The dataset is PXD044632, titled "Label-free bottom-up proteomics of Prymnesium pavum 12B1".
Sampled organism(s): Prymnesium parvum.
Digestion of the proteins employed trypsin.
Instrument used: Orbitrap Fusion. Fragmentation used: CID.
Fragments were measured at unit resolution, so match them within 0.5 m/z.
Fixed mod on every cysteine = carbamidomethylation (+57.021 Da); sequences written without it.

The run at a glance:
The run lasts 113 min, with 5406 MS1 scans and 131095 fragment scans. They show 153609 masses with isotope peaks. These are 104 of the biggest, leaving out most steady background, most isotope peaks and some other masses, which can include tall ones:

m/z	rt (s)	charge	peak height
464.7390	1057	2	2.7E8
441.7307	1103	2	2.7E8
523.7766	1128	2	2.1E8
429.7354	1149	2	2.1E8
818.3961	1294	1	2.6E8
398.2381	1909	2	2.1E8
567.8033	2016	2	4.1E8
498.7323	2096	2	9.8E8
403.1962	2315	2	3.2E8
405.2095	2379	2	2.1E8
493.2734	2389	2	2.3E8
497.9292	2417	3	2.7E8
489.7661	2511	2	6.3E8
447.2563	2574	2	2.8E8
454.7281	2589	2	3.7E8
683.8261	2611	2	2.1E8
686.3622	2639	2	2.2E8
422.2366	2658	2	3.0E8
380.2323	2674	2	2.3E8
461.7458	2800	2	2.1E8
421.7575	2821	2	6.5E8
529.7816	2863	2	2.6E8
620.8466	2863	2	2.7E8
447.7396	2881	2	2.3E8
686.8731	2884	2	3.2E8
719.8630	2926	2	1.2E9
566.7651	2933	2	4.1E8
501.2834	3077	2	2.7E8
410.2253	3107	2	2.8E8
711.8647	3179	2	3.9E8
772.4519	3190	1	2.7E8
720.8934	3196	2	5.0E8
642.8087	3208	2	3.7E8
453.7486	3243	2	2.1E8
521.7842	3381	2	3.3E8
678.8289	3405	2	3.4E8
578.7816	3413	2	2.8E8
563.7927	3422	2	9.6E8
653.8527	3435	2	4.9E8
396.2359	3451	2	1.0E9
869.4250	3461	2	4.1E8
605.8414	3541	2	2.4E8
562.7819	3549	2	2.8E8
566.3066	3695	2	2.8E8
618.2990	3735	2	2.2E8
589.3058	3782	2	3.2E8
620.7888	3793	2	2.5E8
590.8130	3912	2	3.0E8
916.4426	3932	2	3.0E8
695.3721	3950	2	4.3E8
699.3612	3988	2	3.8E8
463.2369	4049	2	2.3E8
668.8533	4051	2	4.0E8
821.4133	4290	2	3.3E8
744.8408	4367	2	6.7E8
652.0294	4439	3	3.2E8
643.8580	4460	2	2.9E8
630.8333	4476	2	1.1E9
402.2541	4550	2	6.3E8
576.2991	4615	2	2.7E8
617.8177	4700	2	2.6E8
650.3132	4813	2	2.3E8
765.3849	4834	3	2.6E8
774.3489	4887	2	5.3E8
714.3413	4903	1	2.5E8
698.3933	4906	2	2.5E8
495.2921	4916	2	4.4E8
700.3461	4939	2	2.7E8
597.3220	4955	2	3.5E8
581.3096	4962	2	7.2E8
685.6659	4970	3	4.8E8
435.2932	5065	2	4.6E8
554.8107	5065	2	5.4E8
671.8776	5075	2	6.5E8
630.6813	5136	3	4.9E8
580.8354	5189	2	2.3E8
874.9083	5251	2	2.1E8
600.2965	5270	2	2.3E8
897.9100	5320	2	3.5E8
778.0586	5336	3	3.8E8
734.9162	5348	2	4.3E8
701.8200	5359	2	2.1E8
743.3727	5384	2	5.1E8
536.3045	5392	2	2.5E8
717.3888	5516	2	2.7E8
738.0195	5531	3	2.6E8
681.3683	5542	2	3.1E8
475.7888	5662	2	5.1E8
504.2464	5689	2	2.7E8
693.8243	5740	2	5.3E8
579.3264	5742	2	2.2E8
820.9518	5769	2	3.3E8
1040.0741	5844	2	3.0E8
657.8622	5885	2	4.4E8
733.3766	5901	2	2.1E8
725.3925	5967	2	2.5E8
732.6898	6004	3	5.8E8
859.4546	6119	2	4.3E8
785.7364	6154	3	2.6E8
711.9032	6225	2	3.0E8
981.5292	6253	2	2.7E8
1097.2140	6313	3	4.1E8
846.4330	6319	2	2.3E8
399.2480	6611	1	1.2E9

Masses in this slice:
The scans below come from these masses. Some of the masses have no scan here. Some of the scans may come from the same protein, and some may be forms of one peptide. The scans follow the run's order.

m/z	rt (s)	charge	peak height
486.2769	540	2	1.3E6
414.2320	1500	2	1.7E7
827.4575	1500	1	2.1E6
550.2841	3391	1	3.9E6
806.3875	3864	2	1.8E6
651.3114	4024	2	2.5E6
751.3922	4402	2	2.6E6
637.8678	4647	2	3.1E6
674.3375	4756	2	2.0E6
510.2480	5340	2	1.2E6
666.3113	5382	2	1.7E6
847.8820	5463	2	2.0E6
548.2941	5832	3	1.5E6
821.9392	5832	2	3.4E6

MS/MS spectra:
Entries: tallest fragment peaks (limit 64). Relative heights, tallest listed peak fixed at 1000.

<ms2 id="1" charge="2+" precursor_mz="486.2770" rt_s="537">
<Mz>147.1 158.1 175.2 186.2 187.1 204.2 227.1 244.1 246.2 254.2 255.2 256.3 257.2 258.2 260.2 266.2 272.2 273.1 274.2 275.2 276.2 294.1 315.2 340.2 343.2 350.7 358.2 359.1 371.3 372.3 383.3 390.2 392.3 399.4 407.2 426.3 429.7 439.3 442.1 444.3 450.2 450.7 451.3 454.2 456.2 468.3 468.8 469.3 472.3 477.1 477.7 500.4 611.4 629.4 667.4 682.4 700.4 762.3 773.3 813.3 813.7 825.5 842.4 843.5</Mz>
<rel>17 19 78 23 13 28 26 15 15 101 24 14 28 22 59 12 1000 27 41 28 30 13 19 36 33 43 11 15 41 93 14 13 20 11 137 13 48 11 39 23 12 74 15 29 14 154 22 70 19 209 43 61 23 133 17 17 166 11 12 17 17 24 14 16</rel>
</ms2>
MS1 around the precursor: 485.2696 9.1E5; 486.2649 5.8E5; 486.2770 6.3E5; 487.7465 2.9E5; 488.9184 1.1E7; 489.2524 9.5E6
Explained peaks: y2-H2O at 186.2, y2 at 204.2, b3-H2O at 254.2, y3-H2O at 257.2, b3 at 272.2, y3 at 275.2, b4 at 343.2, y7(2+) at 350.7, y4 at 372.3, y8(2+) at 407.2, a5 at 444.3, b5-H2O at 454.2, parent-H2O(2+) at 477.1, y5 at 500.4, y6-H2O at 611.4, y6 at 629.4, y7 at 700.4, b9 at 825.5
Peptide matches:
* ASLAEKPAGK | confident
From: AAA+ ATPase domain-containing protein (AB1Y20_001654, A0AB34KE80)

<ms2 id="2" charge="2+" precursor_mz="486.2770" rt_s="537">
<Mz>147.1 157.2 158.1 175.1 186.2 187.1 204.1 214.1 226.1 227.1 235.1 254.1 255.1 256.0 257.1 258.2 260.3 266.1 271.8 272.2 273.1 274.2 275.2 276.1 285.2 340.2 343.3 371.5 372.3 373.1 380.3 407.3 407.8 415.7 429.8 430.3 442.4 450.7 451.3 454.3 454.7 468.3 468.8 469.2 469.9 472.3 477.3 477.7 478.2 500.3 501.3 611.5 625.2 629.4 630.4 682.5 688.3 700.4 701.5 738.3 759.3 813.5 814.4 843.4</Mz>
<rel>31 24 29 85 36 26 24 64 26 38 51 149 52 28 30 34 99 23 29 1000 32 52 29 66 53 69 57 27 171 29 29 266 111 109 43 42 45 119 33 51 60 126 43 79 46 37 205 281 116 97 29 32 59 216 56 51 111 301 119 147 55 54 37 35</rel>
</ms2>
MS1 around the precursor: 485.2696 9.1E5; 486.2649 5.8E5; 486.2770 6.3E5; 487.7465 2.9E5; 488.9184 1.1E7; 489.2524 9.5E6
Same precursor as scan 1 and at about the same time. Shared peaks include that scan's b4, y2, y3, y4, y5, y6, y7 and y8(2+).
Explained peaks: y1 at 147.1, y2-H2O at 186.2, y2 at 204.1, b3-H2O at 254.1, y3-H2O at 257.1, y3-NH3 at 258.2, b3 at 272.2, y3 at 275.2, b4 at 343.3, y4 at 372.3, y4 iso1 at 373.1, y8(2+) at 407.3, y9(2+) at 450.7, b5-H2O at 454.3, b5 at 472.3, parent-H2O(2+) at 477.3, y5 at 500.3, y5 iso1 at 501.3, y6 at 629.4, y6 iso1 at 630.4, y7 at 700.4, y7 iso1 at 701.5, y8 at 813.5
Peptide matches:
* ASLAEKPAGK | confident
From: AAA+ ATPase domain-containing protein (AB1Y20_001654, A0AB34KE80)

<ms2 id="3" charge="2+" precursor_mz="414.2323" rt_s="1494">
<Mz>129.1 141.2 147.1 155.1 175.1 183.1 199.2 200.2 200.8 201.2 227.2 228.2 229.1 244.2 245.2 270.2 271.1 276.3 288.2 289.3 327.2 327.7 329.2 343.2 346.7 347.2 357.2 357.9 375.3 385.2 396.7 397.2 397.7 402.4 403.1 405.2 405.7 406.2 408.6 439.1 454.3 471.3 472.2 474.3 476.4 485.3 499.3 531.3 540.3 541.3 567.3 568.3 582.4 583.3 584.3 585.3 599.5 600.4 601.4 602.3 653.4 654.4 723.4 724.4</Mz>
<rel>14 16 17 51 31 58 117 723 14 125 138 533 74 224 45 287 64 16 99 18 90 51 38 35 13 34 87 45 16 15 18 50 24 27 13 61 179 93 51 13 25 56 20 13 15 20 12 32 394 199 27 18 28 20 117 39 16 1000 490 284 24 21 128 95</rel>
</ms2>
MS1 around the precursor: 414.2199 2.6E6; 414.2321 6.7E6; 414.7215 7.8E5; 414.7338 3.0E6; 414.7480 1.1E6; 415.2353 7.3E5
Explained peaks: y2-NH3 at 227.2, b2 at 229.1, y2 at 244.2, a3 at 329.2, b3 at 357.2, parent-NH3(2+) at 406.2, y4-NH3 at 454.3, y4 at 471.3, y4 iso1 at 472.2, b5-NH3 at 567.3, y5-NH3 at 582.4, b5 at 584.3, b5 iso1 at 585.3, a6 at 653.4
Peptide matches:
* EVQLNPK | fairly confident
From: AAA+ ATPase domain-containing protein (AB1Y20_001654, A0AB34KE80)

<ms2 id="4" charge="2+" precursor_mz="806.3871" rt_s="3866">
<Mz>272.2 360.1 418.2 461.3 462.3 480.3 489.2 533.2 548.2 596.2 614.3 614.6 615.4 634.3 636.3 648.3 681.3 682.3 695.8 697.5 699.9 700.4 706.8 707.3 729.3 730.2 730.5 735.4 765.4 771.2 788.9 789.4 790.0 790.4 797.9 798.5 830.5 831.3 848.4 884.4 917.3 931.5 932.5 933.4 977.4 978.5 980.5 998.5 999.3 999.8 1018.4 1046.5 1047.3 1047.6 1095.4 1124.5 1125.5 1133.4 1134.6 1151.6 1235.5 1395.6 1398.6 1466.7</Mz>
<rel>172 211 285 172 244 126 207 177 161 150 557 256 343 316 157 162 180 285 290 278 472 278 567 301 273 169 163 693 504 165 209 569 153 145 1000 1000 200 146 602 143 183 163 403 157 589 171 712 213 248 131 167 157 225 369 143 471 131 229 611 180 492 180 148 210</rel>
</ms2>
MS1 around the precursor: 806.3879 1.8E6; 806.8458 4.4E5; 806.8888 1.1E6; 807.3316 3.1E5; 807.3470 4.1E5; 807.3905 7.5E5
Explained peaks: b3-H2O at 360.1, b4-H2O at 461.3, b5-H2O at 548.2, y6-H2O at 596.2, y6 at 614.3, b6 at 681.3, y7 at 729.3, y7 iso1 at 730.2, y8 at 830.5, y9 at 931.5, b9 at 998.5, y10 at 1046.5, b10 at 1095.4, y11 at 1133.4
Peptide matches:
* LTYTSDTTDPADIAK | confident
From: AAA+ ATPase domain-containing protein (AB1Y20_001654, A0AB34KE80)

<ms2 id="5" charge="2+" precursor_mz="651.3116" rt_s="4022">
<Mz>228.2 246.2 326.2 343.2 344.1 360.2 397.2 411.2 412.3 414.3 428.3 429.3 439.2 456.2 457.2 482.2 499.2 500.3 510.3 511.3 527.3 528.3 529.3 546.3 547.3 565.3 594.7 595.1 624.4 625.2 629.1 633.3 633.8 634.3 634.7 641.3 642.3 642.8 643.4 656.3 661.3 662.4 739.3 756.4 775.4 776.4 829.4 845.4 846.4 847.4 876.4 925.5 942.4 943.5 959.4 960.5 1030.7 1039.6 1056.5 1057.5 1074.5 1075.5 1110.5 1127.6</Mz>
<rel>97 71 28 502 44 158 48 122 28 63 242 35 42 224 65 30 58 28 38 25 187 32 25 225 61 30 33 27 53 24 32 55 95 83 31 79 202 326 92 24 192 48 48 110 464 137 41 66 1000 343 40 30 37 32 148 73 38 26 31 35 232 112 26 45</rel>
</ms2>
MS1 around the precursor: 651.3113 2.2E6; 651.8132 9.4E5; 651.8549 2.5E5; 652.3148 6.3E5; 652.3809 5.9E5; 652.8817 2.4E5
Explained peaks: b2 or y2-H2O at 228.2, y2 at 246.2, b3-NH3 at 326.2, b3 at 343.2, y3 at 360.2, a4 at 428.3, b4-NH3 at 439.2, b4 at 456.2, b4 iso1 at 457.2, b5-NH3 at 510.3, b5 at 527.3, y4 at 546.3, y4 iso1 at 547.3, b6-NH3 at 624.4, b6-NH3 iso1 at 625.2, b6 at 641.3, parent-H2O(2+) at 642.3, y5 at 661.3, y5 iso1 at 662.4, b7-NH3 at 739.3, b7 at 756.4, y6 at 775.4, y6 iso1 at 776.4, y7-NH3 at 829.4, y7 at 846.4, y7 iso1 at 847.4, b8-NH3 at 925.5, y8 at 959.4, y8 iso1 at 960.5, y9-NH3 at 1057.5, y9 at 1074.5, y9 iso1 at 1075.5, b10-NH3 at 1110.5, b10 at 1127.6
Peptide matches:
* LNDIANDWNAR | confident
From: AAA+ ATPase domain-containing protein (AB1Y20_001654, A0AB34KE80)

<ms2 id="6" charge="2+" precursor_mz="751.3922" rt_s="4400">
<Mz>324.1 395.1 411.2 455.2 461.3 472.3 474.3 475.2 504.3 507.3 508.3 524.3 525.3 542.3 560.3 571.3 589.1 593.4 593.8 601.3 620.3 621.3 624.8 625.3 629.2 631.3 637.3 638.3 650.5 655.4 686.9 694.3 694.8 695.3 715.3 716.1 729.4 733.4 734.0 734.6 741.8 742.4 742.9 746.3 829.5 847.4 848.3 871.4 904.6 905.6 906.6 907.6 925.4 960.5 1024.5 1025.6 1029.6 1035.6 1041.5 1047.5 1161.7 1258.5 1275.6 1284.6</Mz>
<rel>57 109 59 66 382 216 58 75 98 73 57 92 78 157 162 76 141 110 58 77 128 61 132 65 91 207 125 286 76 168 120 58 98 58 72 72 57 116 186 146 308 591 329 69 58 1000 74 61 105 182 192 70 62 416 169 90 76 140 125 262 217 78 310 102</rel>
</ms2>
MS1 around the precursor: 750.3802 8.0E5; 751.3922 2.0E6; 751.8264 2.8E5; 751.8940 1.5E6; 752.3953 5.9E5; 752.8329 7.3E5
Explained peaks: b3-NH3 at 324.1, b4 at 455.2, y4 at 461.3, b5-H2O at 524.3, b5 at 542.3, y5 at 560.3, y6 at 631.3, b6-H2O at 637.3, b6-NH3 or y12(2+) at 638.3, b6 at 655.4, y13(2+) at 694.8, y7-NH3 at 729.4, parent-H2O(2+) at 742.4, y7 at 746.3, y8-H2O at 829.5, y8 at 847.4, y8 iso1 at 848.3, b8 at 871.4, b9-NH3 at 925.4, y9 at 960.5, b10-NH3 at 1024.5, b10-NH3 iso1 at 1025.6, y10-H2O at 1029.6, b10 at 1041.5, y10 at 1047.5, y11 at 1161.7, y12-NH3 at 1258.5, y12 at 1275.6, b12 at 1284.6
Peptide matches:
* ILNNSITDAVNEAK | confident
From: AAA+ ATPase domain-containing protein (AB1Y20_001654, A0AB34KE80)

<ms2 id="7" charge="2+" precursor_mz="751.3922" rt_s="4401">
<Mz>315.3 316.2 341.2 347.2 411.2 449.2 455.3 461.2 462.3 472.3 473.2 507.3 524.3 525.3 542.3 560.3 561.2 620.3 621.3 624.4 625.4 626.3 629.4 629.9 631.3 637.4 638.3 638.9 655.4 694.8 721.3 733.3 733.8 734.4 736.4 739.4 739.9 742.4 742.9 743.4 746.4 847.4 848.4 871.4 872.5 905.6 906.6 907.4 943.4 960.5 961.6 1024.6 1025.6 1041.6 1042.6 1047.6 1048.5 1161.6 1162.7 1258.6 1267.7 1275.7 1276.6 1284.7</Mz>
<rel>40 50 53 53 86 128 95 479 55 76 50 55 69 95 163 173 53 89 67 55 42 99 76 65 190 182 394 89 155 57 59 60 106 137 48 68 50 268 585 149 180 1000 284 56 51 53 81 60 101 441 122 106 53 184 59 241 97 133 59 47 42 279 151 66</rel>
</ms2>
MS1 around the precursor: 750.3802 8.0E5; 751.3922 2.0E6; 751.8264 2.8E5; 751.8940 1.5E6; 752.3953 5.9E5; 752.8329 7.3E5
The same precursor as scan 6 and at about the same time. The peaks in common include that scan's y6, y7, y8, y9, y10, y11, y12 and y13(2+).
Explained peaks: b3 at 341.2, y3 at 347.2, b4 at 455.3, y4 at 461.2, y4 iso1 at 462.3, b5-NH3 at 525.3, b5 at 542.3, y5 at 560.3, y5 iso1 at 561.2, y6 at 631.3, b6-H2O at 637.4, y12(2+) or b6-NH3 at 638.3, b6 at 655.4, y13(2+) at 694.8, b7-NH3 at 739.4, parent-H2O(2+) at 742.9, y7 at 746.4, y8 at 847.4, y8 iso1 at 848.4, b8 at 871.4, y9 at 960.5, y9 iso1 at 961.6, b10-NH3 at 1024.6, b10-NH3 iso1 at 1025.6, b10 at 1041.6, b10 iso1 at 1042.6, y10 at 1047.6, y10 iso1 at 1048.5, y11 at 1161.6, y11 iso1 at 1162.7, y12-NH3 at 1258.6, b12-NH3 at 1267.7, y12 at 1275.7, y12 iso1 at 1276.6, b12 at 1284.7
Peptide matches:
* ILNNSITDAVNEAK | confident
From: AAA+ ATPase domain-containing protein (AB1Y20_001654, A0AB34KE80)

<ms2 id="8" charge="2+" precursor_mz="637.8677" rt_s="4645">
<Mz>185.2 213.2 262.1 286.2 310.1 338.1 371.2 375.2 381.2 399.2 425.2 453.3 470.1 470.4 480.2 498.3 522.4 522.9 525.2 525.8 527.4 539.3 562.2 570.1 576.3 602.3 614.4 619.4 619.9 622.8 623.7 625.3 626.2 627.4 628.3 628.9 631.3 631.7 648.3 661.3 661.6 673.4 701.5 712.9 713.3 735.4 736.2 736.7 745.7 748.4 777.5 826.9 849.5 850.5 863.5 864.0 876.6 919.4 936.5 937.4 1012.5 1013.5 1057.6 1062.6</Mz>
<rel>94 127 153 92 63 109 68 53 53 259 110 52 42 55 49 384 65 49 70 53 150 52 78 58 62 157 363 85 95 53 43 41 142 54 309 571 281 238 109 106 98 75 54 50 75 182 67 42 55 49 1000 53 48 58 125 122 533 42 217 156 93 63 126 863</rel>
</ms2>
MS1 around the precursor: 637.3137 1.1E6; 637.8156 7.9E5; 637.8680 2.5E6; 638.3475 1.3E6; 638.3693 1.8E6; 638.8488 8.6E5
Explained peaks: a2 at 185.2, b2 at 213.2, a4 at 371.2, b4-H2O at 381.2, b4 at 399.2, a5 at 470.4, b5-H2O at 480.2, b5 at 498.3, y5 at 527.4, y6 at 614.4, parent-H2O(2+) at 628.9, b6 at 661.3, b7 at 748.4, y7 at 777.5, y8 at 876.6, b10 at 1057.6, y10 at 1062.6
Peptide matches:
* LVGEVYSPLVAK | confident
From: AAA+ ATPase domain-containing protein (AB1Y20_001654, A0AB34KE80)

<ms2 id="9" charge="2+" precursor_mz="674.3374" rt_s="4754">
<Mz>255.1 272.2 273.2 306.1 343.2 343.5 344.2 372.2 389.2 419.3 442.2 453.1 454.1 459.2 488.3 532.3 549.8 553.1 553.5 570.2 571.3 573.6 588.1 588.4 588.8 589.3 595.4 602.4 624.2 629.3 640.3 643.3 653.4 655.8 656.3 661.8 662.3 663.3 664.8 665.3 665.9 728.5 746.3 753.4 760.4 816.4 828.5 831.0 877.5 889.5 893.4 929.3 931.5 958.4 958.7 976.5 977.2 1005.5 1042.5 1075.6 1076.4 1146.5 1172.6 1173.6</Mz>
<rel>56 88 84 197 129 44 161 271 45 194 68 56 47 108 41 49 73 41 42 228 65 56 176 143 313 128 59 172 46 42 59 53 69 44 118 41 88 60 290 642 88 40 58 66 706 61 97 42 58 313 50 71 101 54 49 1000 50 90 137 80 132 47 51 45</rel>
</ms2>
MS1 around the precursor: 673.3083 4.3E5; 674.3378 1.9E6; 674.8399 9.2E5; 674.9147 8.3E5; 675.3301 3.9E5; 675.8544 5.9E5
Explained peaks: b3-H2O at 255.1, b3 at 273.2, y2 at 306.1, a4 at 344.2, b4 at 372.2, y3 at 419.3, b5-NH3 at 442.2, b5 at 459.2, y4 at 532.3, b6-H2O at 570.2, b6 at 588.1, y10(2+) at 595.4, y5 at 663.3, parent-H2O(2+) at 665.3, y6 at 760.4, b8 at 816.4, y7 at 889.5, b9 at 929.3, y8-H2O at 958.4, y8 at 976.5, b10 at 1042.5, y9 at 1075.6, y10-NH3 at 1172.6
Peptide matches:
* GTNVSEPMLIMR | confident
From: AAA+ ATPase domain-containing protein (AB1Y20_001654, A0AB34KE80)

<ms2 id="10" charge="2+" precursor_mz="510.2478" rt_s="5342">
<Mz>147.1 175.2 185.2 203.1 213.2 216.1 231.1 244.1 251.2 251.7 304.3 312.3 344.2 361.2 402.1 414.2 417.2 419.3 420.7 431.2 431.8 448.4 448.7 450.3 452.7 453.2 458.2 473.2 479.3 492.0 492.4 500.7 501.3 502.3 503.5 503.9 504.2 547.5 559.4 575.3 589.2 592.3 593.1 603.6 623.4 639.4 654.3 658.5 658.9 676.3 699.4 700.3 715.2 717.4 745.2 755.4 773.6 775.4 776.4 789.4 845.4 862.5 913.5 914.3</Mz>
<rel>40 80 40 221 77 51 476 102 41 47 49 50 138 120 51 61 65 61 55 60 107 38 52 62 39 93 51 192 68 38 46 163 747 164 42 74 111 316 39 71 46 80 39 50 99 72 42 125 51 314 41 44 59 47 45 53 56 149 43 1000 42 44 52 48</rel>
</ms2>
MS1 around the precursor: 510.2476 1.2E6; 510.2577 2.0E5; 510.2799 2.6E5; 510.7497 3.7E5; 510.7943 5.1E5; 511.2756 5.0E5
Explained peaks: y1 at 175.2, a2 at 203.1, b2-H2O at 213.2, b2 at 231.1, b3 at 344.2, y2 at 361.2, b4 at 473.2, parent-H2O(2+) at 501.3, y3 at 547.5, y4 at 676.3, y5 at 789.4, b6 at 845.4
Peptide matches:
* TELEWWR | confident
From: AAA+ ATPase domain-containing protein (AB1Y20_001654, A0AB34KE80)

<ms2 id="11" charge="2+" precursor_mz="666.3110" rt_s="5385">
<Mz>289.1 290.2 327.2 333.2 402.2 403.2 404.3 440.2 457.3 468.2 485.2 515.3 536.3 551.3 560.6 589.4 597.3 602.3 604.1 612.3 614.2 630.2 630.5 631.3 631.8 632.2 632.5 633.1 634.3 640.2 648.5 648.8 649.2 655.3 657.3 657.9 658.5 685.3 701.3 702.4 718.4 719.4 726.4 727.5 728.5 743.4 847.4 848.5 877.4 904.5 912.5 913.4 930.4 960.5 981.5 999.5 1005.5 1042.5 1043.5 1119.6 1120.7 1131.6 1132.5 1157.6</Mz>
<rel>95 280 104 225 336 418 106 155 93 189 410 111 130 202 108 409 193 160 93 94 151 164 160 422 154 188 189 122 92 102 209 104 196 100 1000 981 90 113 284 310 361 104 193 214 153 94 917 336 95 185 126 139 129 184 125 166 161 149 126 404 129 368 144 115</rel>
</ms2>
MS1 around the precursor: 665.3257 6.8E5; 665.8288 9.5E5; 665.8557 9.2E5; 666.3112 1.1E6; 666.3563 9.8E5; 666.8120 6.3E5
Explained peaks: y2 at 290.2, y3 at 403.2, y3 iso1 at 404.3, a5 at 457.3, b5 at 485.2, y4 at 589.4, b6-NH3 at 597.3, parent-H2O(2+) at 657.3, y5-NH3 at 701.3, y5 at 718.4, y5 iso1 at 719.4, b7-NH3 at 726.4, b7 at 743.4, y6 at 847.4, y6 iso1 at 848.5, b8-NH3 at 912.5, y7 at 960.5, b9 at 1042.5, y9 at 1131.6, y9 iso1 at 1132.5, b10 at 1157.6
Peptide matches:
* AEGNIEEWLDR | confident
From: AAA+ ATPase domain-containing protein (AB1Y20_001654, A0AB34KE80)

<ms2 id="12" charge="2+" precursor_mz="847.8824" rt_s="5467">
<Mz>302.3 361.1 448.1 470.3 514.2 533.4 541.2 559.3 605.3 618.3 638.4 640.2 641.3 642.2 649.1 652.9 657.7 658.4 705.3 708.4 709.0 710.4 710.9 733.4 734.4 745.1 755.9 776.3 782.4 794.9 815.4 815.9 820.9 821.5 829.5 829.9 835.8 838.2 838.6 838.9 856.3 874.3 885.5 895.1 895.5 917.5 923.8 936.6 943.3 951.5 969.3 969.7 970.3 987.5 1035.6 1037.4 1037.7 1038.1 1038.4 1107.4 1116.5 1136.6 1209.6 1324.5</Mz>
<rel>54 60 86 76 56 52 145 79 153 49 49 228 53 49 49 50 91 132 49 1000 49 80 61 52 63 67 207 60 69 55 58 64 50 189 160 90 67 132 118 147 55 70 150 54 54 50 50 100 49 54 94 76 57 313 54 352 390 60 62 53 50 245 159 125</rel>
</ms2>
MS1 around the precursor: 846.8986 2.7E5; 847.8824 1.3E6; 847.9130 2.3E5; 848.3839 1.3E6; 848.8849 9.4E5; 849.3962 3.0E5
Explained peaks: y3 at 448.1, b4-H2O at 470.3, b5-H2O at 541.2, b5 at 559.3, b6-H2O at 640.2, b6 at 658.4, y5 at 708.4, y6 at 821.5, parent-H2O(2+) at 838.9, b8-H2O at 856.3, b8 at 874.3, y7 at 936.6, b9 at 987.5, y8 at 1037.7, y9 at 1136.6
Peptide matches:
* EENDAVTDLPYSWR | confident
From: AAA+ ATPase domain-containing protein (AB1Y20_001654, A0AB34KE80)

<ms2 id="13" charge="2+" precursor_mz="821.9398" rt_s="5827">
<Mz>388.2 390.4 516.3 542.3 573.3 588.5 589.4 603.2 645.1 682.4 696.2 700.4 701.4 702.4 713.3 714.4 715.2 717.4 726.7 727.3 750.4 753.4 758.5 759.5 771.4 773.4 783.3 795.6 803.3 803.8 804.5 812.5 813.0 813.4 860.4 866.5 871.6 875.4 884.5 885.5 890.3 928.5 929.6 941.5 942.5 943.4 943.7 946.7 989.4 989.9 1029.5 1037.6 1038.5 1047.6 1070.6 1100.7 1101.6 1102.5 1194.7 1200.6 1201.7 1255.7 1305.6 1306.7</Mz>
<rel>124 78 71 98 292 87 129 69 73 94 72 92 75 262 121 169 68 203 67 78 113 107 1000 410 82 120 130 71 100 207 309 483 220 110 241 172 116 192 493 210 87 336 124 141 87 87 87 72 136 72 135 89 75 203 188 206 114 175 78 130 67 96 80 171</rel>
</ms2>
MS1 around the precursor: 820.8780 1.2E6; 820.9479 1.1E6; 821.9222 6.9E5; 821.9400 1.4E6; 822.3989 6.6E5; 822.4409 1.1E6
Explained peaks: y3 at 388.2, y4 at 516.3, y5 at 573.3, y6 at 702.4, y14(2+) at 771.4, y7 at 773.4, b7 at 783.3, parent-H2O(2+) at 812.5, y8 at 860.4, b9 at 941.5, b9 iso1 at 942.5, y9 at 989.4, b10 at 1070.6, y10 at 1102.5, b12 at 1255.7
Peptide matches:
* TLINVLESAEGQNVR | confident
From: AAA+ ATPase domain-containing protein (AB1Y20_001654, A0AB34KE80)

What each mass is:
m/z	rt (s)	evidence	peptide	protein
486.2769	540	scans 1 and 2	ASLAEKPAGK	AAA+ ATPase domain-containing protein (A0AB34KE80)
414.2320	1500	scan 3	EVQLNPK	AAA+ ATPase domain-containing protein (A0AB34KE80)
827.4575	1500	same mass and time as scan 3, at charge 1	EVQLNPK	AAA+ ATPase domain-containing protein (A0AB34KE80)
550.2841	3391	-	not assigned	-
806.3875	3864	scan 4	LTYTSDTTDPADIAK	AAA+ ATPase domain-containing protein (A0AB34KE80)
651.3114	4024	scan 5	LNDIANDWNAR	AAA+ ATPase domain-containing protein (A0AB34KE80)
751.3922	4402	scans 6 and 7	ILNNSITDAVNEAK	AAA+ ATPase domain-containing protein (A0AB34KE80)
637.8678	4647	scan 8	LVGEVYSPLVAK	AAA+ ATPase domain-containing protein (A0AB34KE80)
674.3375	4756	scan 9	GTNVSEPMLIMR	AAA+ ATPase domain-containing protein (A0AB34KE80)
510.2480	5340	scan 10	TELEWWR	AAA+ ATPase domain-containing protein (A0AB34KE80)
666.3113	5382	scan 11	AEGNIEEWLDR	AAA+ ATPase domain-containing protein (A0AB34KE80)
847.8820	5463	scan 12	EENDAVTDLPYSWR	AAA+ ATPase domain-containing protein (A0AB34KE80)
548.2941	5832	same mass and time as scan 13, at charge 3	TLINVLESAEGQNVR	AAA+ ATPase domain-containing protein (A0AB34KE80)
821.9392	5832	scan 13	TLINVLESAEGQNVR	AAA+ ATPase domain-containing protein (A0AB34KE80)

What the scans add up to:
- Scans 1, 2, 3, 4, 5, 6, 7, 8, 9, 10, 11, 12 and 13: 11 peptides of AAA+ ATPase domain-containing protein (AB1Y20_001654, A0AB34KE80). These scans cover residues 109-120, 222-228, 266-279, 386-395, 833-847, 1133-1146, 1391-1401, 1603-1617, 1624-1634, 2021-2032 and 2149-2155 of its 4505 residues.